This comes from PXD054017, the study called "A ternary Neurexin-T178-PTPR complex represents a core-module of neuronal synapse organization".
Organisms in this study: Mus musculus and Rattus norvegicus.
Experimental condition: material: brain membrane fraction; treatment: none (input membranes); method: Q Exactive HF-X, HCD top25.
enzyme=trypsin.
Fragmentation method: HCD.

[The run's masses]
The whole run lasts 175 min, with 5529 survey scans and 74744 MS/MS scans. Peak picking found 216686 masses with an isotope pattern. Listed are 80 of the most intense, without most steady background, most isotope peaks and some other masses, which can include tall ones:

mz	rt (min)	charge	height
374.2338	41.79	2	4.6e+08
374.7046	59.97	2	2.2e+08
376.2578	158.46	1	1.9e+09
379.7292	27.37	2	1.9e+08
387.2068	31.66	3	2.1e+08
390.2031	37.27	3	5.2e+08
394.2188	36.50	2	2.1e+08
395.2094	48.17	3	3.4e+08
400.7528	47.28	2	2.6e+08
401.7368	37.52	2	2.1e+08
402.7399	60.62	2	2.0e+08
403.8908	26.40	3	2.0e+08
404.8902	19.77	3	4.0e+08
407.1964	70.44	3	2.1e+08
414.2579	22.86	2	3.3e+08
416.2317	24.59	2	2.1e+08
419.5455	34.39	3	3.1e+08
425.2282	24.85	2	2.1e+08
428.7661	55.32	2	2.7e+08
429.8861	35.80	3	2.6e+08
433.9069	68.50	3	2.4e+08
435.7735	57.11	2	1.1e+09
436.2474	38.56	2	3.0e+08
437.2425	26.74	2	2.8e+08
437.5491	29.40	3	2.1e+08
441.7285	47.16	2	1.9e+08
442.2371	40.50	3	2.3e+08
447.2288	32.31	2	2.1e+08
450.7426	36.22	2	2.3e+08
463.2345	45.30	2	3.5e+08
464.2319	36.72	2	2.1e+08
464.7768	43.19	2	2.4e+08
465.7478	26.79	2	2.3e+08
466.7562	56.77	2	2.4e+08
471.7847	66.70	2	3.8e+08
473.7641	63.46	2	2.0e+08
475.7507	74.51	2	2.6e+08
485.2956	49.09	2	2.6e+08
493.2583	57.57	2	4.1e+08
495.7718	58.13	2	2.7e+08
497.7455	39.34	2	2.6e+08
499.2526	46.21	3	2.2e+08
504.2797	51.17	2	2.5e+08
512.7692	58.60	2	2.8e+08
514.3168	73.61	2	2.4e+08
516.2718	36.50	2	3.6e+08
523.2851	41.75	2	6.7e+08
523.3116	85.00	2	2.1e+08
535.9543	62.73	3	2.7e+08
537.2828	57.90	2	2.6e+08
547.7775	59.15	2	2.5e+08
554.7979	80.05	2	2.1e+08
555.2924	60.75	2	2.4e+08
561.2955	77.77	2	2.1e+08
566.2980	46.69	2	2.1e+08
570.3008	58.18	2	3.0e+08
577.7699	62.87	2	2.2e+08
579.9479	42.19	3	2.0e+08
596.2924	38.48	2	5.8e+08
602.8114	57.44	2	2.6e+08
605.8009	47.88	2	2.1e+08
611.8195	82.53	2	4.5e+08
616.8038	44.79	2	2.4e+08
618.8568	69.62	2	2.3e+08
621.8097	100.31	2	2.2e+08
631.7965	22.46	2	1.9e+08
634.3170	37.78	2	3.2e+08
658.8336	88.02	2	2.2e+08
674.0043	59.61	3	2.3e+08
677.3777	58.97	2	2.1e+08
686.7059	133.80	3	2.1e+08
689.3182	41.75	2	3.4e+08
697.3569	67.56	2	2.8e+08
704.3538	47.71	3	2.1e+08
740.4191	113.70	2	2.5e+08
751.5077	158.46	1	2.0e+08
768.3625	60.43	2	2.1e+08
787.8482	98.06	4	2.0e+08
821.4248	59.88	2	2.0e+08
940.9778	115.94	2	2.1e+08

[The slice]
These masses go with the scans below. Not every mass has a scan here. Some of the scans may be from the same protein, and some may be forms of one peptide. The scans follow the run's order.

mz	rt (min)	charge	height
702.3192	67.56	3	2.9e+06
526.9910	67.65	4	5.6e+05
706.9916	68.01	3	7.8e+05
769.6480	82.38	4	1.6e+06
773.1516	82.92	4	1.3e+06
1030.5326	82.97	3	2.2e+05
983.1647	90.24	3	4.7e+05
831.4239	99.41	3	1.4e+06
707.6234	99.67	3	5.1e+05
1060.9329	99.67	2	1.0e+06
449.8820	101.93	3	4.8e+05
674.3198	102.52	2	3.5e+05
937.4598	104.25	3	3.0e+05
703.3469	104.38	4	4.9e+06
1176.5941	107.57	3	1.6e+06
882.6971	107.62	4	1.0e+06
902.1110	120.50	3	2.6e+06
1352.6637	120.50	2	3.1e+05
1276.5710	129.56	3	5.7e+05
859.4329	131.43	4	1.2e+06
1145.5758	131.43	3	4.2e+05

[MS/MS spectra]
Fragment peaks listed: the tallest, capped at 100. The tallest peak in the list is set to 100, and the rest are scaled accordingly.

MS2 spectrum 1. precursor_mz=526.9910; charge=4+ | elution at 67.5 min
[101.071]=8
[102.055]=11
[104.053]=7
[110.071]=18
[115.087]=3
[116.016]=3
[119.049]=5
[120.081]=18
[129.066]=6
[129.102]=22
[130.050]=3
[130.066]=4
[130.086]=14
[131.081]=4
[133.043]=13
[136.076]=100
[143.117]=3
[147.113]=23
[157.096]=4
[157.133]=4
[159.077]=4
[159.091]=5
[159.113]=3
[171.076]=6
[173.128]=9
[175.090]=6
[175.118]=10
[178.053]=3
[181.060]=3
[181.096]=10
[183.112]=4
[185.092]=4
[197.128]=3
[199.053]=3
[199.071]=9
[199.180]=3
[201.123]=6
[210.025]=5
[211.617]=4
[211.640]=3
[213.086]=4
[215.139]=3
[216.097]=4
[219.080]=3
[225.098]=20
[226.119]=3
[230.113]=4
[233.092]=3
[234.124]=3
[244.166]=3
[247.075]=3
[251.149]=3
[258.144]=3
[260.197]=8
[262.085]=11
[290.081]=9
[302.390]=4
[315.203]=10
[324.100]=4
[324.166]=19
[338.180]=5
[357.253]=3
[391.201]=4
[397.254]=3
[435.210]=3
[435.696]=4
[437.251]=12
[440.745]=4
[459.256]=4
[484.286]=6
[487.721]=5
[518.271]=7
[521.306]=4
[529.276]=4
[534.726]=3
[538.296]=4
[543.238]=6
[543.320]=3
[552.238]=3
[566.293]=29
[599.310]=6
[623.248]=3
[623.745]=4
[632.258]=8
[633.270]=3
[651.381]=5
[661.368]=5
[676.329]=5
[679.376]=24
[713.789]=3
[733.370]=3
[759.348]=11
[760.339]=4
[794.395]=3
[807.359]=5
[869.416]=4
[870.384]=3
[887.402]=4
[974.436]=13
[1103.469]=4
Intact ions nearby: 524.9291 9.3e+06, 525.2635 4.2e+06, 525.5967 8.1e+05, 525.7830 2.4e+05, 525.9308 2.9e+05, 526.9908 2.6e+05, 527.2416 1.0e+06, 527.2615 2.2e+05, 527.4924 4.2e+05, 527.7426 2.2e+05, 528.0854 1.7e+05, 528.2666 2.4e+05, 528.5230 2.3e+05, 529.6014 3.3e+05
What each peak is: 147.11 is y1 +K, 260.20 is y2 +L, 397.25 is y3 +H, 484.29 is y4 +S, 599.31 is y5 +D, 759.35 is y6 +C(cam), 887.40 is y7 +Q, 974.44 is y8 +S, 487.72 is y8 2+, 1103.47 is y9 +E, 552.24 is y9 2+, 632.26 is y10 2+ +C(cam), 713.79 is y11 2+ +Y, 225.10 is b2 +SH, 324.17 is b3 +V, 437.25 is b4 +L, 566.29 is b5 +E, 679.38 is b6 +L, 129.10 is y1-H2O, 130.09 is y1-NH3, 870.38 is y7-NH3, 435.70 is y7-NH3 2+, 543.24 is y9-H2O 2+, 623.25 is y10-H2O 2+, 623.75 is y10-NH3 2+, 661.37 is b6-H2O, 538.30 is a5, 651.38 is a6, 216.10 is int. SQ, 251.15 is int. HL, 262.09 is int. C(cam)E-CO, 290.08 is int. C(cam)E, 324.10 is int. YC(cam), 338.18 is int. SHL, 101.07 is Q immonium, 102.06 is E immonium, 110.07 is H immonium, 133.04 is C(cam) immonium, 136.08 is Y immonium, 760.34 is y6 M+1
Sequence: SHVLELYC(cam)ESQC(cam)DSHLK
Reliability: almost certain
Alternatives: nothing close
Source protein: Neural cell adhesion molecule L1-like protein (Chl1, P70232)

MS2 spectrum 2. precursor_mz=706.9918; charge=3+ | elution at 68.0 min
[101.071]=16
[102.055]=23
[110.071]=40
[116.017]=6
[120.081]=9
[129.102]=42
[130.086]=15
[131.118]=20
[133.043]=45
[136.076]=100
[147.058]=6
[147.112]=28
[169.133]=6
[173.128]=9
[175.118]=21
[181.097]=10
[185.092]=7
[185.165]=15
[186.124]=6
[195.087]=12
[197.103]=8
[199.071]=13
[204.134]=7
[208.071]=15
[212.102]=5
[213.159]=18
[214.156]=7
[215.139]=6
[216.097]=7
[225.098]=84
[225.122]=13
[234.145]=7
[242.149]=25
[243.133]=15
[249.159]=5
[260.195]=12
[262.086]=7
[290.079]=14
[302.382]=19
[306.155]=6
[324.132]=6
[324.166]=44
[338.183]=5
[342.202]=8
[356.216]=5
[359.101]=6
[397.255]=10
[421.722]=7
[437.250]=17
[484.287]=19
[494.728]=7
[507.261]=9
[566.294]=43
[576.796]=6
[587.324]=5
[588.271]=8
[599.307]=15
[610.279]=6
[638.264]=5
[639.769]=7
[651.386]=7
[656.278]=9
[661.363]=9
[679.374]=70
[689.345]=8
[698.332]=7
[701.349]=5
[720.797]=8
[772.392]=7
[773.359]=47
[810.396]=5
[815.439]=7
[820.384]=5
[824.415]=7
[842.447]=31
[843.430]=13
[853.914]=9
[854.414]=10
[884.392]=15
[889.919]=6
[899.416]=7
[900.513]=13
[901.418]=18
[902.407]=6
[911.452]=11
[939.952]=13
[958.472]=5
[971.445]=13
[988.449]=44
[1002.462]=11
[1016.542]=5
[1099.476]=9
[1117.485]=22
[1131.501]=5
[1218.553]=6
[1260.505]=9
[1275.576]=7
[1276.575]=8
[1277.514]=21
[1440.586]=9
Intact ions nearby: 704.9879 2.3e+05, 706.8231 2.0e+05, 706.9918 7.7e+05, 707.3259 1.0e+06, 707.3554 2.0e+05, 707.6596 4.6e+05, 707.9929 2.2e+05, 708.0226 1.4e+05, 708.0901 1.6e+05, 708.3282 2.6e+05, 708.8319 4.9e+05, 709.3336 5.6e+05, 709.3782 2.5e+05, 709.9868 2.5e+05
Compared with scan 1, the neutral mass is about 14.02 Da heavier. The peaks in common include scan 1's b4, b5, b6, y1, y2, y3, y4 and y5. Moved by the same mass, divided by the ion's charge: scan 1's y6 to 773.36, y7 to 901.42, y8 to 988.45, y8 2+ to 494.73, y9 to 1117.49.
What each peak is: 147.11 is y1 +K, 260.20 is y2 +L, 397.26 is y3 +H, 484.29 is y4 +S, 599.31 is y5 +D, 773.36 is y6 +C(pam), 901.42 is y7 +Q, 988.45 is y8 +S, 494.73 is y8 2+, 1117.49 is y9 +E, 1277.51 is y10 +C(cam), 1440.59 is y11 +Y, 720.80 is y11 2+, 225.10 is b2 +SH, 324.17 is b3 +V, 437.25 is b4 +L, 566.29 is b5 +E, 679.37 is b6 +L, 842.45 is b7 +Y, 421.72 is b7 2+, 1002.46 is b8 +C(cam), 1131.50 is b9 +E, 1218.55 is b10 +S, 129.10 is y1-H2O, 130.09 is y1-NH3, 884.39 is y7-NH3, 1099.48 is y9-H2O, 1260.51 is y10-NH3, 306.16 is b3-H2O, 661.36 is b6-H2O, 197.10 is a2, 651.39 is a6, 185.17 is int. VL-CO, 213.16 is int. VL, 215.14 is int. LE-CO, 216.10 is int. SQ, 225.12 is int. LE-H2O, 243.13 is int. LE, 262.09 is int. C(cam)E-CO, 290.08 is int. C(cam)E, 338.18 is int. SHL, 342.20 is int. VLE, 356.22 is int. LEL, 101.07 is Q immonium, 102.06 is E immonium, 110.07 is H immonium, 133.04 is C(cam) immonium, 136.08 is Y immonium, 902.41 is y7 M+1
Sequence: SHVLELYC(cam)ESQC(pam)DSHLK
Reliability: highly likely
Alternatives: nothing close
Source protein: Neural cell adhesion molecule L1-like protein (Chl1, P70232)

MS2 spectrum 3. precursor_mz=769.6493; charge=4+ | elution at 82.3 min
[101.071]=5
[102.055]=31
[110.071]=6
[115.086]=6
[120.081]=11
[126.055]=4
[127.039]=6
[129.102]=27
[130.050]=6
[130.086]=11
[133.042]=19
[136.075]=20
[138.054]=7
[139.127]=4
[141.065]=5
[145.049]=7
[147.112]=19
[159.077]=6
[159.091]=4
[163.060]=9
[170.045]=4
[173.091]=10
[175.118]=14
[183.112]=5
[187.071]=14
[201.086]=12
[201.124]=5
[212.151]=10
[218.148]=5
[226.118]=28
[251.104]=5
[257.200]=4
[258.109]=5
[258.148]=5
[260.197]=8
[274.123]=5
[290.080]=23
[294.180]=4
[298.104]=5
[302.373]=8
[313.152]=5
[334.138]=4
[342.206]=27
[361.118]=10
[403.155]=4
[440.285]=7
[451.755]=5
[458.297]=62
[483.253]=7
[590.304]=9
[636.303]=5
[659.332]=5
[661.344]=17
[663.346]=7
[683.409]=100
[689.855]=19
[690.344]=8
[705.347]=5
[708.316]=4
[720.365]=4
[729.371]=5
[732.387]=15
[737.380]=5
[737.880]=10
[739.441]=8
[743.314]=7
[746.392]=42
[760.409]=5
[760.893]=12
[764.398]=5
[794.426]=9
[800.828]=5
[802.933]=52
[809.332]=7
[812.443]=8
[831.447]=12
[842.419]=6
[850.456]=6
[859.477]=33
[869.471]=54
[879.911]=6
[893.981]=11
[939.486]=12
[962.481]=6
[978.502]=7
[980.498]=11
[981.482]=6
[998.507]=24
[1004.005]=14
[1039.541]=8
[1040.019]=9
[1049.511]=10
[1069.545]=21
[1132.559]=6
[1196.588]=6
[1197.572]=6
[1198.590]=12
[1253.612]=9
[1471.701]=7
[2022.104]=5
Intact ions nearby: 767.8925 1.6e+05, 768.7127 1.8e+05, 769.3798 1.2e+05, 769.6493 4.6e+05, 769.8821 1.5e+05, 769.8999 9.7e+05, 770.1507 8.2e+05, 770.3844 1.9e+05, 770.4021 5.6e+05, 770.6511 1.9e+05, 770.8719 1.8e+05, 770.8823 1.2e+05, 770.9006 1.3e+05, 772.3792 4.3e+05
What each peak is: 147.11 is y1 +K, 260.20 is y2 +I, 458.30 is y4 +PT, 683.41 is y6 +PQ, 342.21 is y6 2+, 812.44 is y7 +E, 869.47 is y8 +G, 998.51 is y9 +E, 1069.55 is y10 +A, 1198.59 is y11 +E, 1471.70 is y13 +LC(cam), 257.20 is b2 +KK, 129.10 is b2 2+, 739.44 is b7, 451.76 is b8 2+ +Y, 661.34 is b13 2+, 689.86 is b14 2+ +G, 746.39 is b15 2+ +I, 802.93 is b16 2+ +L, 859.48 is b17 2+ +L, 939.49 is b18 2+ +C(cam), 1004.01 is b19 2+ +E, 1039.54 is b20 2+ +A, 1132.56 is b22 2+ +EG, 130.09 is y1-NH3, 440.29 is y4-H2O, 794.43 is y7-H2O, 980.50 is y9-H2O, 981.48 is y9-NH3, 737.38 is b15-H2O 2+, 737.88 is b15-NH3 2+, 850.46 is b17-H2O 2+, 141.07 is int. SA-H2O, 159.08 is int. SA, 173.09 is int. EA-CO, 187.07 is int. EG, 201.09 is int. EA, 226.12 is int. PQ, 251.10 is int. YS, 258.11 is int. AEG, 258.15 is int. SAV, 274.12 is int. LC(cam), 290.08 is int. C(cam)E, 313.15 is int. PQS, 361.12 is int. C(cam)EA, 483.25 is int. PQSAV, 101.07 is Q immonium, 102.06 is E immonium, 133.04 is C(cam) immonium, 136.08 is Y immonium
Sequence: KKPQSAVYSTGSSGILLC(cam)EAEGEPQPTIK
Reliability: almost certain
Alternatives: nothing close
Source protein: Neural cell adhesion molecule L1-like protein (Chl1, P70232)

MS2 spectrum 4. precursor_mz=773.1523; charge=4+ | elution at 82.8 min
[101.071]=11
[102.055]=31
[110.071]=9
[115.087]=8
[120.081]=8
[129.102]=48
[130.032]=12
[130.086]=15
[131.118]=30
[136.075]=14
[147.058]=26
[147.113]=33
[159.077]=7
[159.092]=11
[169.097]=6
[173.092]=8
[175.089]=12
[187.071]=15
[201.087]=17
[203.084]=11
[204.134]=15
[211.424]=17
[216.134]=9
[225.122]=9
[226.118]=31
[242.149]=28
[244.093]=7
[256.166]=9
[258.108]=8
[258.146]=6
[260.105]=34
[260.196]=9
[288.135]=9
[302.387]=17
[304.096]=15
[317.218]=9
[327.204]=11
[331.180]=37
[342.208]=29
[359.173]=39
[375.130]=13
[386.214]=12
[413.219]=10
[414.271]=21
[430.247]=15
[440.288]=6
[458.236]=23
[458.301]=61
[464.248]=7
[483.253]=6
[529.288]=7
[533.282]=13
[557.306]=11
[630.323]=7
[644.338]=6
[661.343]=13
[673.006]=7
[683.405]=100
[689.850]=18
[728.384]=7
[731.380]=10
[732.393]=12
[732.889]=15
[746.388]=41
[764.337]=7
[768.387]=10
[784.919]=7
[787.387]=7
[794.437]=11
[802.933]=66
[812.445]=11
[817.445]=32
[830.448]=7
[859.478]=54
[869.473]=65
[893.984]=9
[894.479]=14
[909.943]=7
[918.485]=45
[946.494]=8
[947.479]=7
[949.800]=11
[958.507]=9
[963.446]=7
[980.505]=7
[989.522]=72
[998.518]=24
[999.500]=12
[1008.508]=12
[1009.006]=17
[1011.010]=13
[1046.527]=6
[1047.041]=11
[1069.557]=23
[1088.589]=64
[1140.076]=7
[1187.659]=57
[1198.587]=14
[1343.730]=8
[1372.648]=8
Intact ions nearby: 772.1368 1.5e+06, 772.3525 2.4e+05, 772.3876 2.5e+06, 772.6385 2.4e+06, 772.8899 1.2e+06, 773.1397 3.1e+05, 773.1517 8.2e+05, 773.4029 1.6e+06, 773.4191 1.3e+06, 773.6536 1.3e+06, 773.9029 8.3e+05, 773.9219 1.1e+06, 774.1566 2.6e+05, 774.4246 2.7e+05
Relative to scan 3, this peptide measures about 14.01 Da heavier. Recurring here: scan 3's y4, y6, y6 2+, y7, y8, y9, y10 and y11. Shifted by that mass, divided by the ion's charge: scan 3's b18 2+ to 946.49, b19 2+ to 1011.01, b20 2+ to 1046.53.
What each peak is: 147.11 is y1 +K, 260.20 is y2 +I, 458.30 is y4 +PT, 683.41 is y6 +PQ, 342.21 is y6 2+, 812.45 is y7 +E, 869.47 is y8 +G, 998.52 is y9 +E, 1069.56 is y10 +A, 1198.59 is y11 +E, 1372.65 is y12 +C(pam), 129.10 is b2 2+ +KK, 989.52 is b9, 661.34 is b13 2+, 689.85 is b14 2+ +G, 746.39 is b15 2+ +I, 802.93 is b16 2+ +L, 859.48 is b17 2+ +L, 946.49 is b18 2+ +C(pam), 1011.01 is b19 2+ +E, 1046.53 is b20 2+ +A, 130.09 is y1-NH3, 440.29 is y4-H2O, 794.44 is y7-H2O, 980.51 is y9-H2O, 159.08 is int. SA, 173.09 is int. EA-CO, 187.07 is int. EG, 201.09 is int. EA, 226.12 is int. PQ, 258.11 is int. AEG, 258.15 is int. SAV, 288.14 is int. LC(pam), 304.10 is int. C(pam)E, 375.13 is int. C(pam)EA, 483.25 is int. PQSAV, 101.07 is Q immonium, 102.06 is E immonium, 136.08 is Y immonium, 1047.04 is b20 2+ M+1
Sequence: KKPQSAVYSTGSSGILLC(pam)EAEGEPQPTIK
Reliability: highly likely
Alternatives: nothing close
Source protein: Neural cell adhesion molecule L1-like protein (Chl1, P70232)

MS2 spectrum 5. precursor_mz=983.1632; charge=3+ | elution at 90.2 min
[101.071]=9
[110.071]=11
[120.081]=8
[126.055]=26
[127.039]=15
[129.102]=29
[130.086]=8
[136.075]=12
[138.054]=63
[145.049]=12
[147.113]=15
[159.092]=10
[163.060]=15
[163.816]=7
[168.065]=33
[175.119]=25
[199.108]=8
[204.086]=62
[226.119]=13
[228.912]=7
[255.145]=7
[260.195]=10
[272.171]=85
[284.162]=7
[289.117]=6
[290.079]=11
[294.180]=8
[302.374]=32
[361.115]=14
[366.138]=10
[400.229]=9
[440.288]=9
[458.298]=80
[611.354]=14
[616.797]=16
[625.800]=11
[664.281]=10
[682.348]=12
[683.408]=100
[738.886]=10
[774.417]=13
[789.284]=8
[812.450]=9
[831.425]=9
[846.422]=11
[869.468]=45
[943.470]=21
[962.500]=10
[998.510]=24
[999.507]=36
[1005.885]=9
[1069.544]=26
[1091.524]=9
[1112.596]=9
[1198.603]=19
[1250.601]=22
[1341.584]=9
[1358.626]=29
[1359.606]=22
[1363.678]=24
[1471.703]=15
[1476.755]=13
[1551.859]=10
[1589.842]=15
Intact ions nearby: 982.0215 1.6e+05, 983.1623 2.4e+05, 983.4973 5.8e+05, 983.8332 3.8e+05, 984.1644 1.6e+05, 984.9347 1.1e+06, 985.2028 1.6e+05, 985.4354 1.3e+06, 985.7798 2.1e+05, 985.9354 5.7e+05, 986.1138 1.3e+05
Against scan 3, the neutral mass is about 128.10 Da lighter. Shared peaks include scan 3's y4, y6, y7, y8, y9, y10, y11 and y13. Moved by the same mass, divided by the ion's charge: that scan's b7 to 611.35 (b6 here), b14 2+ to 625.80 (b13 2+ here), b15 2+ to 682.35 (b14 2+ here), b16 2+ to 738.89 (b15 2+ here).
What each peak is: 147.11 is y1 +K, 260.20 is y2 +I, 458.30 is y4 +PT, 683.41 is y6 +PQ, 812.45 is y7 +E, 869.47 is y8 +G, 998.51 is y9 +E, 1069.54 is y10 +A, 1198.60 is y11 +E, 1358.63 is y12 +C(cam), 1471.70 is y13 +L, 611.35 is b6, 774.42 is b7 +Y, 962.50 is b9 +ST, 1250.60 is b13, 625.80 is b13 2+, 1363.68 is b14 +I, 682.35 is b14 2+, 1476.76 is b15 +L, 738.89 is b15 2+, 1589.84 is b16 +L, 129.10 is y1-H2O, 130.09 is y1-NH3, 440.29 is y4-H2O, 1341.58 is y12-NH3, 616.80 is b13-H2O 2+, 199.11 is int. PT, 226.12 is int. PQ, 289.12 is int. GSSG, 290.08 is int. C(cam)E, 361.12 is int. C(cam)EA, 101.07 is Q immonium, 136.08 is Y immonium
Sequence: KPQSAVYSTGSSGILLC(cam)EAEGEPQPTIK
Reliability: almost certain
Alternatives: nothing close
Source protein: Neural cell adhesion molecule L1-like protein (Chl1, P70232)

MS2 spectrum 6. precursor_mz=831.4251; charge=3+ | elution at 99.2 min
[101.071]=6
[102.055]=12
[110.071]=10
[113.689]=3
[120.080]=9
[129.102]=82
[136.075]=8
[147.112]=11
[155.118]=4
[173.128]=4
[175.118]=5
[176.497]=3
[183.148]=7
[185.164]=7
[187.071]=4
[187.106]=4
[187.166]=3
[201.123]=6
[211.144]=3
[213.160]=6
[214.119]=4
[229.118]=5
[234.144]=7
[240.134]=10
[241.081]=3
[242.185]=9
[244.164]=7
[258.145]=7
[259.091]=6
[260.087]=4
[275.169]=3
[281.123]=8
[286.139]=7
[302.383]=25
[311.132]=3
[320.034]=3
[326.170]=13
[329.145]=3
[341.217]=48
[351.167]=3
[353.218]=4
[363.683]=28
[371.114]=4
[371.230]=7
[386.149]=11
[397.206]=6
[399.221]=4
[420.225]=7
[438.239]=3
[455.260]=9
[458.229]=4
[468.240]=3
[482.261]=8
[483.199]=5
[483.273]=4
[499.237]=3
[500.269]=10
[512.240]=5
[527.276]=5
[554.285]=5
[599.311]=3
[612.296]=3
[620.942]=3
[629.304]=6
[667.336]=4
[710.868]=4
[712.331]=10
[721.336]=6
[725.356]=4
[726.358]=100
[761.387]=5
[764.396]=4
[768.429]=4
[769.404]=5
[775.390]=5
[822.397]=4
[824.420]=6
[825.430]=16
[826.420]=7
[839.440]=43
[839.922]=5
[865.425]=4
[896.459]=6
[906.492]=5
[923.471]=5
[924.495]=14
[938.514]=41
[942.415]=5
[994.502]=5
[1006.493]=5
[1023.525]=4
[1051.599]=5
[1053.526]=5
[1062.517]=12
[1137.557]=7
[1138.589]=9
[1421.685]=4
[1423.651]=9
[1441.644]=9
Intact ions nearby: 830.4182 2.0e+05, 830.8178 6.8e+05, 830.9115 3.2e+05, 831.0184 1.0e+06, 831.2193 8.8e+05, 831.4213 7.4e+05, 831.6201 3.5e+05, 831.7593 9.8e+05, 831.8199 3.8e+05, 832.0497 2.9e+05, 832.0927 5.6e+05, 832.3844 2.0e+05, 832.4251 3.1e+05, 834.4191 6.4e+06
What each peak is: 147.11 is y1 +K, 244.16 is y2 +P, 341.22 is y3 +P, 455.26 is y4 +N, 629.30 is y5 +C(pam), 726.36 is y6 +P, 363.68 is y6 2+, 839.44 is y7 +L, 420.23 is y7 2+, 938.51 is y8 +V, 1051.60 is y9 +I, 258.15 is b2 +EK, 371.23 is b3 +I, 500.27 is b4 +E, 825.43 is b7 +PID, 924.50 is b8 +V, 1053.53 is b9 +E, 527.28 is b9 2+, 1441.64 is b13, 721.34 is b13 2+, 129.10 is y1-H2O, 438.24 is y4-NH3, 1421.69 is y13-H2O, 240.13 is b2-H2O, 353.22 is b3-H2O, 482.26 is b4-H2O, 906.49 is b8-H2O, 1423.65 is b13-H2O, 712.33 is b13-H2O 2+, 923.47 is b17-H2O 2+, 102.06 is a1, 173.13 is int. SI-CO, 183.15 is int. PI-CO, 185.16 is int. IV-CO, 187.07 is int. EG, 201.12 is int. SI, 211.14 is int. PI, 213.16 is int. IV, 229.12 is int. ID, 241.08 is int. EE-H2O, 242.19 is int. KI, 259.09 is int. EE, 260.09 is int. GDS, 326.17 is int. PID, 386.15 is int. PC(pam)N, 483.20 is int. PC(pam)NP, 499.24 is int. LPC(pam)N, 554.29 is int. PIDVE, 483.27 is b4-H2O M+1, 826.42 is b7 M+1
Sequence: EKIEPIDVEEGDSIVLPC(pam)NPPK
Reliability: highly likely
Alternatives: nothing close
Source protein: Neural cell adhesion molecule L1-like protein (Chl1, P70232)

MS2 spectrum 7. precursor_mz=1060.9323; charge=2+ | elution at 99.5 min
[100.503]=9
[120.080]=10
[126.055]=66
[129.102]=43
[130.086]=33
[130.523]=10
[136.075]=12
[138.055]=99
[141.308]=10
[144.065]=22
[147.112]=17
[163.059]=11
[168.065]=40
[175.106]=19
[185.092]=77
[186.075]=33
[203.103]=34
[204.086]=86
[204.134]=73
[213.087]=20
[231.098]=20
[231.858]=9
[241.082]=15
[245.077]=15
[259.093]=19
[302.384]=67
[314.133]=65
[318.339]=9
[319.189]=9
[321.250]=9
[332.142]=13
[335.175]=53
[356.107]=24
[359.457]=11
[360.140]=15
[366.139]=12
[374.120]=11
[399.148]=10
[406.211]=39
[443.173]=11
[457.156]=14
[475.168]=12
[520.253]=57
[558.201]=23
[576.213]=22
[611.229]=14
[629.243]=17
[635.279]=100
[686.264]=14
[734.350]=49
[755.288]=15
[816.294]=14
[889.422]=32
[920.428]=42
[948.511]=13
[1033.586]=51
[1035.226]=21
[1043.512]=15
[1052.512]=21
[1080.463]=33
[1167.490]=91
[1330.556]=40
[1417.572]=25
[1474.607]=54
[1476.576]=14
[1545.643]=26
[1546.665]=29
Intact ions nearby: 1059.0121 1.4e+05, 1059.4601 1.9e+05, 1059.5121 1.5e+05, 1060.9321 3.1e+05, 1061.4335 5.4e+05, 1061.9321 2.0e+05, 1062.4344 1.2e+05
What each peak is: 147.11 is y1 +K, 204.13 is y2 +G, 335.18 is y3 +M, 406.21 is y4 +A, 520.25 is y5 +N, 635.28 is y6 +D, 734.35 is y7 +V, 920.43 is y8 +W, 1080.46 is y9 +C(cam), 1167.49 is y10 +S, 1330.56 is y11 +Y, 1417.57 is y12 +S, 1474.61 is y13 +G, 1545.64 is y14 +A, 203.10 is b2 +TT, 332.14 is b3 +E, 576.21 is b5 +ED, 129.10 is y1-H2O, 130.09 is y1-NH3, 185.09 is b2-H2O, 314.13 is b3-H2O, 443.17 is b4-H2O, 558.20 is b5-H2O, 629.24 is b6-H2O, 686.26 is b7-H2O, 175.11 is a2, 213.09 is int. TE-H2O, 231.10 is int. TE, 241.08 is int. EE-H2O, 245.08 is int. ED, 259.09 is int. EE, 356.11 is int. EED-H2O, 360.14 is int. TEE, 374.12 is int. EED, 475.17 is int. TEED, 136.08 is Y immonium, 1546.67 is y14 M+1
Sequence: TTEEDAGSYSC(cam)WVDNAMGK
Reliability: almost certain
Alternatives: nothing close
Source protein: Neural cell adhesion molecule L1-like protein (Chl1, P70232)

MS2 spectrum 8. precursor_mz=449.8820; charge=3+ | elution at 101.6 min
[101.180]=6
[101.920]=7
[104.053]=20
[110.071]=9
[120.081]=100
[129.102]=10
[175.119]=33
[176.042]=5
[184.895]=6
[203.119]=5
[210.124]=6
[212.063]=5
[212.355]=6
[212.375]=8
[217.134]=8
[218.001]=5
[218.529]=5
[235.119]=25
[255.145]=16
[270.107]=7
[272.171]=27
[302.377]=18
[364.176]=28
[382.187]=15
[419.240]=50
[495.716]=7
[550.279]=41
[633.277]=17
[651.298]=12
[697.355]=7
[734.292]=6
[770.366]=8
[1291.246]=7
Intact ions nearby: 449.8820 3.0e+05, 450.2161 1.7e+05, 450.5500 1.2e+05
What each peak is: 175.12 is y1 +R, 272.17 is y2 +P, 419.24 is y3 +F, 210.12 is y3 2+, 550.28 is y4 +M, 697.36 is y5 +F, 235.12 is b2 +HP, 382.19 is b3 +F, 255.15 is y2-NH3, 364.18 is b3-H2O, 633.28 is b6-H2O, 270.11 is int. PGD, 104.05 is M immonium, 110.07 is H immonium, 120.08 is F immonium
Sequence: HPFPGDFMFPR
Reliability: almost certain
Alternatives: nothing close
Source protein: Neural cell adhesion molecule L1-like protein (Chl1, P70232)

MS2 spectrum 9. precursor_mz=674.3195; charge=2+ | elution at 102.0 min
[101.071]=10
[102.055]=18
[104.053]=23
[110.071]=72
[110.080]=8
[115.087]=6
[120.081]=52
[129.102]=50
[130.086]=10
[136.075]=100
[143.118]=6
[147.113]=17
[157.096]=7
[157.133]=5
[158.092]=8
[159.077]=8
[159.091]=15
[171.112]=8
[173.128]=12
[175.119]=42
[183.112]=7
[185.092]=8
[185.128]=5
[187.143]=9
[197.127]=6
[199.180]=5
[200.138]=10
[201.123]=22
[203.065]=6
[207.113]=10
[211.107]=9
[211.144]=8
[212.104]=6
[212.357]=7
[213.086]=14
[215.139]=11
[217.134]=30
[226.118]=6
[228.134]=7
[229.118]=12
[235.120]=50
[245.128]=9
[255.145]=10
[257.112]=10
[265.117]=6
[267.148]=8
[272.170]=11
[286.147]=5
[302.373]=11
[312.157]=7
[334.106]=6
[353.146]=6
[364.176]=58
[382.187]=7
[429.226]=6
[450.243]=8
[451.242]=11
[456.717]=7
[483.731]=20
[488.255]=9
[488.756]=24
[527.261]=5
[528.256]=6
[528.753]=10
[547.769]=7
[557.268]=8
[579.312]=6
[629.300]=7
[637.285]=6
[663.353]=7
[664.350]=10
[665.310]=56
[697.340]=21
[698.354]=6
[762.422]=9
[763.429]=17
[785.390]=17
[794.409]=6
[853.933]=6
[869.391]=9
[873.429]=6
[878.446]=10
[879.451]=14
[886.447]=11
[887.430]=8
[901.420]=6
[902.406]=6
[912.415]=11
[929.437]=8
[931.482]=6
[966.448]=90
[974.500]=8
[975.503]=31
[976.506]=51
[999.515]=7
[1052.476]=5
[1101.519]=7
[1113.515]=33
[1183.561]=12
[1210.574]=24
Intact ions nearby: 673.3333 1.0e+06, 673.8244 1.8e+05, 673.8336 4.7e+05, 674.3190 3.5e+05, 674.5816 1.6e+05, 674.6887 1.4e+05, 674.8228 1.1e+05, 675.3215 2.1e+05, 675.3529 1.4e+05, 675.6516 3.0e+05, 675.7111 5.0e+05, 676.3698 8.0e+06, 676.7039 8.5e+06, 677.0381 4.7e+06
Same neutral mass as scan 8, in a different charge state and at about the same time. Recurring here: that scan's b2, b3, y1, y2 and y5.
What each peak is: 175.12 is y1 +R, 272.17 is y2 +P, 697.34 is y5 +FMF, 869.39 is y7 +GD, 966.45 is y8 +P, 483.73 is y8 2+, 1113.52 is y9 +F, 557.27 is y9 2+, 1210.57 is y10 +P, 235.12 is b2 +HP, 382.19 is b3 +F, 158.09 is y1-NH3, 255.15 is y2-NH3, 364.18 is b3-H2O, 665.31 is precursor-H2O 2+, 104.05 is M immonium, 110.07 is H immonium, 120.08 is F immonium, 698.35 is y5 M+1
Sequence: HPFPGDFMFPR
Reliability: almost certain
Alternatives: nothing close
Source protein: Neural cell adhesion molecule L1-like protein (Chl1, P70232)

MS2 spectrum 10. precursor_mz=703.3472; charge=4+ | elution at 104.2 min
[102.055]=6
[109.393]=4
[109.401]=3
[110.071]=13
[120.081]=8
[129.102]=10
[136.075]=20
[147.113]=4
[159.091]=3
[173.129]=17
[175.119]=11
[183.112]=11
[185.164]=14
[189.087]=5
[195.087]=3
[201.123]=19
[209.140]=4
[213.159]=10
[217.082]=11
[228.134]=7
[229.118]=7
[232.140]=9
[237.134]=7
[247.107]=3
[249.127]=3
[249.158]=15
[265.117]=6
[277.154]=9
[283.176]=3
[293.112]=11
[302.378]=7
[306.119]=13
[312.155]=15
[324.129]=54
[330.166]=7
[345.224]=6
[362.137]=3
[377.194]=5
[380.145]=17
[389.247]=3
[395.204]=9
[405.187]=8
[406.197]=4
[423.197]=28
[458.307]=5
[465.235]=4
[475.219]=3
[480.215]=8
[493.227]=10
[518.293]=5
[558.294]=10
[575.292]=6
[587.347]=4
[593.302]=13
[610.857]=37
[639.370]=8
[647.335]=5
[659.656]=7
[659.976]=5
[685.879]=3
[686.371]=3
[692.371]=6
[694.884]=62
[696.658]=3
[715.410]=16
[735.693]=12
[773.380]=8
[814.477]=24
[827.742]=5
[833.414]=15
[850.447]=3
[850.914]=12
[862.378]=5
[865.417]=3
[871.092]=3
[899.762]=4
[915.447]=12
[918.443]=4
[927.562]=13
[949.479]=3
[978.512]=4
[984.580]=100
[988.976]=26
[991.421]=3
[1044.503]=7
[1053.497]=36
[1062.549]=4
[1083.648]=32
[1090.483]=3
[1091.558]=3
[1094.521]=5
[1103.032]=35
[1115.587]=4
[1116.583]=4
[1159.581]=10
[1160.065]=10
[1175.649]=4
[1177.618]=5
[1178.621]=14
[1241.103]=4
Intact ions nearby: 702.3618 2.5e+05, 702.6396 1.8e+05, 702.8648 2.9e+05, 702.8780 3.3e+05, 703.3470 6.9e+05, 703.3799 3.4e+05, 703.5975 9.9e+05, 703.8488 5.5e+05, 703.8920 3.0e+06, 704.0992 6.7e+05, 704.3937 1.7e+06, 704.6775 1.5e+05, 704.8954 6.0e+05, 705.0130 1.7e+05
What each peak is: 175.12 is y1 +R, 389.25 is y3 +LT, 518.29 is y4 +E, 647.34 is y5 +E, 833.41 is y6 +W, 1115.59 is y9 +PGK, 558.29 is y9 2+, 850.91 is y14 2+, 915.45 is y15 2+ +E, 988.98 is y16 2+ +F, 659.66 is y16 3+, 1053.50 is y17 2+ +E, 1103.03 is y18 2+ +V, 735.69 is y18 3+, 1159.58 is y19 2+ +I, 773.38 is y19 3+, 1241.10 is y20 2+ +Y, 827.74 is y20 3+, 899.76 is y22 3+ +SE, 201.12 is b2 +IS, 330.17 is b3 +E, 493.23 is b4 +Y, 1044.50 is y17-H2O 2+, 1094.52 is y18-NH3 2+, 183.11 is b2-H2O, 312.16 is b3-H2O, 475.22 is b4-H2O, 173.13 is a2, 465.24 is a4, 283.18 is int. PGK, 362.14 is int. SEY-H2O, 380.15 is int. SEY, 406.20 is int. EYI, 102.06 is E immonium, 120.08 is F immonium, 136.08 is Y immonium, 159.09 is W immonium, 1116.58 is y9 M+1, 1160.07 is y19 2+ M+1
Sequence: ISEYIVEFEGNREEPGKWEELTR
Reliability: almost certain
Alternatives: nothing close
Source protein: Neural cell adhesion molecule L1-like protein (Chl1, P70232)
Apparently also in the isolation window: EGHVGLVQELLGR/2 at m/z 703.89, with 232.14 is y2, 324.13 is b3, 345.22 is y3, 423.20 is b4, 458.31 is y4, 480.22 is b5, 587.35 is y5, 593.30 is b6, 692.37 is b7, 715.41 is y6, 814.48 is y7, 927.56 is y8, 949.48 is b9, 984.58 is y9, 1062.55 is b10, 1083.65 is y10, 1175.65 is b11

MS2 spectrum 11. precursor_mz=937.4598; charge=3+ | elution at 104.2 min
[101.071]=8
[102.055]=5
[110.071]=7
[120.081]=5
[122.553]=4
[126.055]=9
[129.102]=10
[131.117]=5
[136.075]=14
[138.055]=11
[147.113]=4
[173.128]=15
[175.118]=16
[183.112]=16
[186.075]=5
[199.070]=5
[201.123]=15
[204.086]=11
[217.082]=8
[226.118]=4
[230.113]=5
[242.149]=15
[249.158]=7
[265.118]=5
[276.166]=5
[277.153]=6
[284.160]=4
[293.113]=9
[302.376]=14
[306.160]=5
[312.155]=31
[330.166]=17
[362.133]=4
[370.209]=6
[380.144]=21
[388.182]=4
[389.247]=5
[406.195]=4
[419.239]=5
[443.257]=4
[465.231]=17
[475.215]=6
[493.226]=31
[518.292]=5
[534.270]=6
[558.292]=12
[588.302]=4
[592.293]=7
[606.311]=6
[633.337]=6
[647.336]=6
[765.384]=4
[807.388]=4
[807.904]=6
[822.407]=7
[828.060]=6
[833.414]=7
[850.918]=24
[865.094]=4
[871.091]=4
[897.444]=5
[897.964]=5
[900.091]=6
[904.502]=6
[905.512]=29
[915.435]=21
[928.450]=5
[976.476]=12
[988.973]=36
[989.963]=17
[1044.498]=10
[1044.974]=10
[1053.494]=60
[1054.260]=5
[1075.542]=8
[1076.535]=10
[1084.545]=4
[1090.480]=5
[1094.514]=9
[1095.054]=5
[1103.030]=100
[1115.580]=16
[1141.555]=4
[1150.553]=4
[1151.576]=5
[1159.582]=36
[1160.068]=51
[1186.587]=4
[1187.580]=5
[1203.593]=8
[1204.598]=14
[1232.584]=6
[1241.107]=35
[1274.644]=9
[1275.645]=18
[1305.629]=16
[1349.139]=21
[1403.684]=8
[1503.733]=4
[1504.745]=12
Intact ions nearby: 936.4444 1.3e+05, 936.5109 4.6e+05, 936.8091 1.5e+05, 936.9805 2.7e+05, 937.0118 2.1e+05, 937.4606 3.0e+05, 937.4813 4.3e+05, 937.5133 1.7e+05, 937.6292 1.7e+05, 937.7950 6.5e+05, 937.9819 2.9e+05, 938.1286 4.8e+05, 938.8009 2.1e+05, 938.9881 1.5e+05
The same neutral mass as scan 10, at another charge and at about the same time. Recurring here: that scan's y9 2+, y14 2+, y15 2+, y16 2+, y17 2+, y18 2+, y19 2+ and y20 2+.
What each peak is: 175.12 is y1 +R, 276.17 is y2 +T, 389.25 is y3 +L, 518.29 is y4 +E, 647.34 is y5 +E, 833.41 is y6 +W, 1115.58 is y9 +PGK, 558.29 is y9 2+, 765.38 is y12 2+ +REE, 822.41 is y13 2+ +N, 850.92 is y14 2+ +G, 915.44 is y15 2+ +E, 988.97 is y16 2+ +F, 1053.49 is y17 2+ +E, 1103.03 is y18 2+ +V, 1159.58 is y19 2+ +I, 1241.11 is y20 2+ +Y, 1305.63 is y21 2+ +E, 1349.14 is y22 2+ +S, 201.12 is b2 +IS, 330.17 is b3 +E, 493.23 is b4 +Y, 606.31 is b5 +I, 1044.50 is y17-H2O 2+, 1044.97 is y17-NH3 2+, 1094.51 is y18-NH3 2+, 1150.55 is y19-H2O 2+, 1232.58 is y20-NH3 2+, 183.11 is b2-H2O, 312.16 is b3-H2O, 475.22 is b4-H2O, 588.30 is b5-H2O, 173.13 is a2, 465.23 is a4, 199.07 is int. SE-H2O, 217.08 is int. SE, 249.16 is int. YI-CO, 265.12 is int. EY-CO, 277.15 is int. YI, 293.11 is int. EY, 362.13 is int. SEY-H2O, 380.14 is int. SEY, 388.18 is int. EYI-H2O, 406.20 is int. EYI, 102.06 is E immonium, 120.08 is F immonium, 136.08 is Y immonium, 1160.07 is y19 2+ M+1
Sequence: ISEYIVEFEGNREEPGKWEELTR
Reliability: almost certain
Alternatives: nothing close
Source protein: Neural cell adhesion molecule L1-like protein (Chl1, P70232)
Apparently also in the isolation window: LQQTQAQVDEVVDIMR/2 at m/z 936.98, with 242.15 is b2, 306.16 is y2, 370.21 is b3, 419.24 is y3, 534.27 is y4, 633.34 is y5, 976.48 is y8, 1075.54 is y9, 1141.56 is b10, 1203.59 is y10, 1274.64 is y11, 1503.73 is y13

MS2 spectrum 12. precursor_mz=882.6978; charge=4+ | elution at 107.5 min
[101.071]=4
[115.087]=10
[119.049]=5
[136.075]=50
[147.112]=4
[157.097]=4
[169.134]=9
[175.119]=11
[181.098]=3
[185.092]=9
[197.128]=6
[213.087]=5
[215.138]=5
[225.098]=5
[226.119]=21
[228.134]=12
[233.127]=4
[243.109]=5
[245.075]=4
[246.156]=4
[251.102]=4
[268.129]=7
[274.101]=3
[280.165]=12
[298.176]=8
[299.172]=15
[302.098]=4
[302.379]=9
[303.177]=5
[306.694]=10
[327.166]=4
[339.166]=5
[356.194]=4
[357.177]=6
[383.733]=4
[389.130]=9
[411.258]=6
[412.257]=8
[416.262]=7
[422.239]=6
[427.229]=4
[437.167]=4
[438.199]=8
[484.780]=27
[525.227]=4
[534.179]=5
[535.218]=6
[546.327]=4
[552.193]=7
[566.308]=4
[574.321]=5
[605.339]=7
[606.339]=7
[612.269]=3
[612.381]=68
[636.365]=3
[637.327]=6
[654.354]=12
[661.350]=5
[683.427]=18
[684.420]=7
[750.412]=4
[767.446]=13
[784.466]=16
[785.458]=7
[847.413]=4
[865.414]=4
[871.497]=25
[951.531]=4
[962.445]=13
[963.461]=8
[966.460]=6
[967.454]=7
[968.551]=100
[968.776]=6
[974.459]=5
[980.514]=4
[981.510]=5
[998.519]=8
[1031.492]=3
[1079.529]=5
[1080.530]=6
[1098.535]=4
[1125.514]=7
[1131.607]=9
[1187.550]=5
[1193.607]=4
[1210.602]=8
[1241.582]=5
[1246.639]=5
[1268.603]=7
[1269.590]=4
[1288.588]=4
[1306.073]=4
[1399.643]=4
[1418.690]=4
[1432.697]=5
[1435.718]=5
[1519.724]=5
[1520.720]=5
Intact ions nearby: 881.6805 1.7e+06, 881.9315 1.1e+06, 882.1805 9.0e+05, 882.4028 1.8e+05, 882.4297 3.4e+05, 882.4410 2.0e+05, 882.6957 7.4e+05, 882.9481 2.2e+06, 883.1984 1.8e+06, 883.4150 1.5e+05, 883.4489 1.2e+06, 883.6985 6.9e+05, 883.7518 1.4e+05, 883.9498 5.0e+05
What each peak is: 175.12 is y1 +R, 303.18 is y2 +Q, 416.26 is y3 +I, 612.38 is y5 +PV, 306.69 is y5 2+, 683.43 is y6 +A, 784.47 is y7 +T, 871.50 is y8 +S, 968.55 is y9 +P, 484.78 is y9 2+, 1131.61 is y10 +Y, 566.31 is y10 2+, 1246.64 is y11 +D, 1432.70 is y13 +GE, 1519.72 is y14 +S, 228.13 is b2 +VQ, 299.17 is b3 +A, 412.26 is b4 +I, 654.35 is b6 +NQ, 767.45 is b7 +L, 998.52 is b10 +GSS, 1210.60 is b12 +PD, 1435.72 is b14 +PQ, 298.18 is y5-NH3 2+, 383.73 is y7-H2O 2+, 951.53 is y9-NH3, 637.33 is b6-NH3, 750.41 is b7-NH3, 980.51 is b10-H2O, 981.51 is b10-NH3, 1418.69 is b14-NH3, 157.10 is int. SP-CO, 169.13 is int. PV-CO, 185.09 is int. SP, 197.13 is int. PV, 213.09 is int. PD, 215.14 is int. TL, 226.12 is int. PQ, 243.11 is int. NQ, 245.08 is int. ED, 251.10 is int. YS, 274.10 is int. SGE, 302.10 is int. GED, 356.19 is int. INQ, 357.18 is int. PSTA, 389.13 is int. SGED, 411.26 is int. PVTL, 422.24 is int. PQPV, 427.23 is int. QAIN, 437.17 is int. YSGE, 438.20 is int. PDPQ, 574.32 is int. PVTLY, 636.37 is int. PQPVTL, 661.35 is int. PVTLYS, 101.07 is Q immonium, 136.08 is Y immonium, 684.42 is y6 M+1, 785.46 is y7 M+1, 1520.72 is y14 M+1
Sequence: VQAINQLGSSPDPQPVTLYSGEDYPSTAPVIQR
Reliability: almost certain
Alternatives: nothing close
Source protein: Neural cell adhesion molecule L1-like protein (Chl1, P70232)

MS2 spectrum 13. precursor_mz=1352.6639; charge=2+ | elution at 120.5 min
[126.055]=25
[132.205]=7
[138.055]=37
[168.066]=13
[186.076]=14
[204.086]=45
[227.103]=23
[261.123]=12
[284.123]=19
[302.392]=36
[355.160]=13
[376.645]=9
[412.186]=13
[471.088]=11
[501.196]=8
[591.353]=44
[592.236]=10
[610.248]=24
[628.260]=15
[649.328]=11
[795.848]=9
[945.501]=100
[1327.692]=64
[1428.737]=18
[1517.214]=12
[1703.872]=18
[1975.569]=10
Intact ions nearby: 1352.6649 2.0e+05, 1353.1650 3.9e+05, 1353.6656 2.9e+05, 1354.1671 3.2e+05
What each peak is: 591.35 is y5, 945.50 is y8 +PEQ, 1327.69 is y12, 1428.74 is y13 +T, 1703.87 is y15 +FQ, 412.19 is b5, 628.26 is b7 +SE, 610.25 is b7-H2O, 227.10 is int. PE, 261.12 is int. PY, 284.12 is int. GPE, 355.16 is int. PEQ, 649.33 is int. PYIFQ
Sequence: GAGPESEPYIFQTPEGVPEQPSFLK
Reliability: highly likely
Alternatives: nothing close
Source protein: Neural cell adhesion molecule L1-like protein (Chl1, P70232)

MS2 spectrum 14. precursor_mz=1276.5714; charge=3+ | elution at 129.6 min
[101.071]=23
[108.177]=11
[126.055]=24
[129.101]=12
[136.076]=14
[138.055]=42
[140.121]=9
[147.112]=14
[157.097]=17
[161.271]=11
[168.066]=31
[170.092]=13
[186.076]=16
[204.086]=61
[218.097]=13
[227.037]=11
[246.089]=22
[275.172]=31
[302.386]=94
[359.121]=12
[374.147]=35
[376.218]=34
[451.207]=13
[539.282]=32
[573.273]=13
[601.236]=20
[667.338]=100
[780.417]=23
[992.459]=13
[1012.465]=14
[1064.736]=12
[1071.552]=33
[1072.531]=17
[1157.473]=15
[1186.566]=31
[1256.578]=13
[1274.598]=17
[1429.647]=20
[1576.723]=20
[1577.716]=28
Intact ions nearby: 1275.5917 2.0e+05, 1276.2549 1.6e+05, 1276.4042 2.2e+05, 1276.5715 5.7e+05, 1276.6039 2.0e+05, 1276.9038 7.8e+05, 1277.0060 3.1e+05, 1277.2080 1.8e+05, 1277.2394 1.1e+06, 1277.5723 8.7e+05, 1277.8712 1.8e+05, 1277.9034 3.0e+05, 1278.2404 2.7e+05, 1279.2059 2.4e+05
What each peak is: 147.11 is y1 +K, 275.17 is y3 +GA, 376.22 is y4 +T, 539.28 is y5 +Y, 667.34 is y7 +GA, 780.42 is y8 +I, 1071.55 is y11 +GSF, 1186.57 is y12 +D, 1429.65 is y14 +NE, 1576.72 is y15 +F, 246.09 is b2 +NM, 374.15 is b3 +Q, 129.10 is y1-H2O, 1157.47 is b11-NH3, 218.10 is a2, 359.12 is int. NED, 601.24 is int. PTESAD, 101.07 is Q immonium, 136.08 is Y immonium, 1577.72 is y15 M+1
Sequence: NMQPTESADSLVEYGEGDQSIFNEDGSFIGAYTGAK
Reliability: highly likely
Alternatives: nothing close
Source protein: Neural cell adhesion molecule L1-like protein (Chl1, P70232)

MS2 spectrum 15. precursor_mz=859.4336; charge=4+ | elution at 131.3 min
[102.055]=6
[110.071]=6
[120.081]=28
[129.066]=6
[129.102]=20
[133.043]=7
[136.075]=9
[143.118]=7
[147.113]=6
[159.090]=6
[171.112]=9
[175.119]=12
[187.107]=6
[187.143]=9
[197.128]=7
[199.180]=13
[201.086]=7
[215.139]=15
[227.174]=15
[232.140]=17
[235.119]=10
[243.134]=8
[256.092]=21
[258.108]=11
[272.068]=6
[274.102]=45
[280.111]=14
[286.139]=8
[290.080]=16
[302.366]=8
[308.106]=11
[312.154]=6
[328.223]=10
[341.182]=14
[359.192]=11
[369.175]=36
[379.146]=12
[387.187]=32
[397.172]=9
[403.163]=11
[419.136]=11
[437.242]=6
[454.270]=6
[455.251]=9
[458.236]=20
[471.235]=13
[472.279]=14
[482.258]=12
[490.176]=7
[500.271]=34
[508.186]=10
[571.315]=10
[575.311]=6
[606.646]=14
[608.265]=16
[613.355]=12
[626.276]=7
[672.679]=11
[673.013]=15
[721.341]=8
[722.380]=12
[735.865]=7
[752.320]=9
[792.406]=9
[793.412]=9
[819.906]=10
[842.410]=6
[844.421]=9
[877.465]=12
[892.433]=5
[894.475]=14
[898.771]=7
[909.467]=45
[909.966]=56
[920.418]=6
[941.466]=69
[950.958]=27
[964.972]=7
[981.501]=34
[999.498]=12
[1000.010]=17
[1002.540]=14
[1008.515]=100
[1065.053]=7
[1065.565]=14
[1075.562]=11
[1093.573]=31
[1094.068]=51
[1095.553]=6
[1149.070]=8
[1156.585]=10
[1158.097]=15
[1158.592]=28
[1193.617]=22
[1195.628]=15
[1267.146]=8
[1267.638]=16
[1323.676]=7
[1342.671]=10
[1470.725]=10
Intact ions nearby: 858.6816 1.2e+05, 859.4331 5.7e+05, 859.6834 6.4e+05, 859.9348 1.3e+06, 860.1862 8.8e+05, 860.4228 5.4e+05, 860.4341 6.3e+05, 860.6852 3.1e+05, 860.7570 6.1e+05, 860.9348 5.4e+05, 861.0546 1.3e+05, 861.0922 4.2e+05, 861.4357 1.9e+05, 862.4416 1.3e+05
What each peak is: 175.12 is y1 +R, 232.14 is y2 +G, 458.24 is y4 +PE, 571.32 is y5 +L, 844.42 is y8 +GSE, 941.47 is y9 +P, 471.24 is y9 2+, 1156.59 is y11 +SK, 1342.67 is y12 +W, 1470.73 is y13 +Q, 735.87 is y13 2+, 792.41 is y14 2+ +I, 909.47 is y16 2+ +PH, 606.65 is y16 3+, 1008.52 is y18 2+ +PT, 672.68 is y18 3+, 1065.05 is y19 2+ +L, 1093.57 is y20 2+ +G, 1158.10 is y21 2+ +E, 1193.62 is y22 2+ +A, 1267.15 is y23 2+ +F, 274.10 is b3 +GDT, 387.19 is b4 +L, 500.27 is b5 +L, 613.36 is b6 +L, 999.50 is y18-H2O 2+, 1000.01 is y18-NH3 2+, 1149.07 is y21-H2O 2+, 256.09 is b3-H2O, 369.18 is b4-H2O, 482.26 is b5-H2O, 359.19 is a4, 472.28 is a5, 143.12 is int. GL-CO, 171.11 is int. GL, 187.14 is int. TL-CO, 197.13 is int. TL-H2O, 199.18 is int. LL-CO, 201.09 is int. AE, 215.14 is int. TL, 227.17 is int. LL, 235.12 is int. PH, 243.13 is int. LE, 258.11 is int. AEG, 272.07 is int. EC(cam)-H2O, 280.11 is int. C(cam)F-CO, 290.08 is int. EC(cam), 308.11 is int. C(cam)F, 328.22 is int. TLL, 379.15 is int. C(cam)FA, 403.16 is int. LEC(cam), 508.19 is int. EC(cam)FA, 102.06 is E immonium, 110.07 is H immonium, 120.08 is F immonium, 133.04 is C(cam) immonium, 159.09 is W immonium, 673.01 is y18 3+ M+1, 909.97 is y16 2+ M+1, 1065.57 is y19 2+ M+1, 1094.07 is y20 2+ M+1, 1158.59 is y21 2+ M+1, 1267.64 is y23 2+ M+1
Sequence: GDTLLLEC(cam)FAEGLPTPHIQWSKPGSELPEGR
Reliability: almost certain
Alternatives: nothing close
Source protein: Neural cell adhesion molecule L1-like protein (Chl1, P70232)

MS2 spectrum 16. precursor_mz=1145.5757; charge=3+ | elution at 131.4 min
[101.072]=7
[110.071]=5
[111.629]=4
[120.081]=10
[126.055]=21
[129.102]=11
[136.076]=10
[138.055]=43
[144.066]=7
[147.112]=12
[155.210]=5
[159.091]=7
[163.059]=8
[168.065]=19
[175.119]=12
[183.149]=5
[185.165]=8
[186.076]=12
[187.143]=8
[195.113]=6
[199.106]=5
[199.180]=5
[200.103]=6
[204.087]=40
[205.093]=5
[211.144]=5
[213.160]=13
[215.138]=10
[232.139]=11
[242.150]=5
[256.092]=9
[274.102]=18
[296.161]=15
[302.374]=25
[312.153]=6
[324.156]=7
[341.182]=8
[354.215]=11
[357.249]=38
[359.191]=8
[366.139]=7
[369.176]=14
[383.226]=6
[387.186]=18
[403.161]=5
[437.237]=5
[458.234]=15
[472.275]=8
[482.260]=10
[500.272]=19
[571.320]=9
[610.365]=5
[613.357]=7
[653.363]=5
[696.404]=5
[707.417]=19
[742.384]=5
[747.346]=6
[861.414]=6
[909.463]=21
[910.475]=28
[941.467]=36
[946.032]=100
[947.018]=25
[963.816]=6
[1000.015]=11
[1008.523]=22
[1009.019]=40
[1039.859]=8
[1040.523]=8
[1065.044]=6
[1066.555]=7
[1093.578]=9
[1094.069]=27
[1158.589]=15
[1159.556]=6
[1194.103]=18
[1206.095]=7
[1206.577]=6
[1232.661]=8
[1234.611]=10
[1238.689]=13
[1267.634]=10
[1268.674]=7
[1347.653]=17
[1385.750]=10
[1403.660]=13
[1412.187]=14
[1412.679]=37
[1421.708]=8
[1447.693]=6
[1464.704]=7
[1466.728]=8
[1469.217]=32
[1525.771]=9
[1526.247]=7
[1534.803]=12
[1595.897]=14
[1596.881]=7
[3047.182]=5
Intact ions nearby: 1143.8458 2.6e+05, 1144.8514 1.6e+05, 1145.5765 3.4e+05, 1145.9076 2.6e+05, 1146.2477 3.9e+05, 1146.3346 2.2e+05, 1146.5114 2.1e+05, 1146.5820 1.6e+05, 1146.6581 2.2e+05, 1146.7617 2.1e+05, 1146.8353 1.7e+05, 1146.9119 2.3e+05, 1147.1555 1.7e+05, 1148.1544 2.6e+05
The same neutral mass as scan 15, in a different charge state and at about the same time. The peaks in common include that scan's y2, y4, y5, y9, y16 2+, y18 2+, y19 2+ and y20 2+.
What each peak is: 175.12 is y1 +R, 232.14 is y2 +G, 458.23 is y4 +PE, 571.32 is y5 +L, 941.47 is y9, 909.46 is y16 2+, 1008.52 is y18 2+ +PT, 1065.04 is y19 2+ +L, 1093.58 is y20 2+ +G, 274.10 is b3 +GDT, 387.19 is b4 +L, 500.27 is b5 +L, 613.36 is b6 +L, 742.38 is b7 +E, 1000.02 is y18-NH3 2+, 256.09 is b3-H2O, 369.18 is b4-H2O, 482.26 is b5-H2O, 359.19 is a4, 472.28 is a5, 296.16 is int. PTP, 403.16 is int. LEC(cam), 101.07 is Q immonium, 110.07 is H immonium, 120.08 is F immonium, 159.09 is W immonium, 1009.02 is y18 2+ M+1
Sequence: GDTLLLEC(cam)FAEGLPTPHIQWSKPGSELPEGR
Reliability: highly likely
Alternatives: nothing close
Source protein: Neural cell adhesion molecule L1-like protein (Chl1, P70232)

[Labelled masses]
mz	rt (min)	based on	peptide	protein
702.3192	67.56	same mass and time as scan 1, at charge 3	SHVLELYC(cam)ESQC(cam)DSHLK	Chl1
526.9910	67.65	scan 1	SHVLELYC(cam)ESQC(cam)DSHLK	Chl1
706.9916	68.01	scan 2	SHVLELYC(cam)ESQC(pam)DSHLK	Chl1
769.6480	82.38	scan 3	KKPQSAVYSTGSSGILLC(cam)EAEGEPQPTIK	Chl1
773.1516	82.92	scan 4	KKPQSAVYSTGSSGILLC(pam)EAEGEPQPTIK	Chl1
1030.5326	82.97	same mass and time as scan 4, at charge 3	KKPQSAVYSTGSSGILLC(pam)EAEGEPQPTIK	Chl1
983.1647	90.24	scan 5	KPQSAVYSTGSSGILLC(cam)EAEGEPQPTIK	Chl1
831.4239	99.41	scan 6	EKIEPIDVEEGDSIVLPC(pam)NPPK	Chl1
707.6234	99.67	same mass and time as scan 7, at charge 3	TTEEDAGSYSC(cam)WVDNAMGK	Chl1
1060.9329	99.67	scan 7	TTEEDAGSYSC(cam)WVDNAMGK	Chl1
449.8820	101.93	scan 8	HPFPGDFMFPR	Chl1
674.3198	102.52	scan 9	HPFPGDFMFPR	Chl1
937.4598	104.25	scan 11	ISEYIVEFEGNREEPGKWEELTR	Chl1
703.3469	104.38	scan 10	ISEYIVEFEGNREEPGKWEELTR	Chl1
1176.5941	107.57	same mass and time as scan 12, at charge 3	VQAINQLGSSPDPQPVTLYSGEDYPSTAPVIQR	Chl1
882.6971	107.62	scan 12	VQAINQLGSSPDPQPVTLYSGEDYPSTAPVIQR	Chl1
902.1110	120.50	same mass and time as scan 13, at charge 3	GAGPESEPYIFQTPEGVPEQPSFLK	Chl1
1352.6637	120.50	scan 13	GAGPESEPYIFQTPEGVPEQPSFLK	Chl1
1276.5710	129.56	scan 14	NMQPTESADSLVEYGEGDQSIFNEDGSFIGAYTGAK	Chl1
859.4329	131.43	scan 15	GDTLLLEC(cam)FAEGLPTPHIQWSKPGSELPEGR	Chl1
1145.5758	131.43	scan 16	GDTLLLEC(cam)FAEGLPTPHIQWSKPGSELPEGR	Chl1

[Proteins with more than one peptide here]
- Scans 1, 2, 3, 4, 5, 6, 7, 8, 9, 10, 11, 12, 13, 14, 15 and 16: 11 peptides of Neural cell adhesion molecule L1-like protein (Chl1, P70232). These scans cover residues 136-157, 255-285, 335-363, 374-384, 484-502, 529-545, 642-664, 785-817, 899-923 and 1155-1190 of its 1209 residues.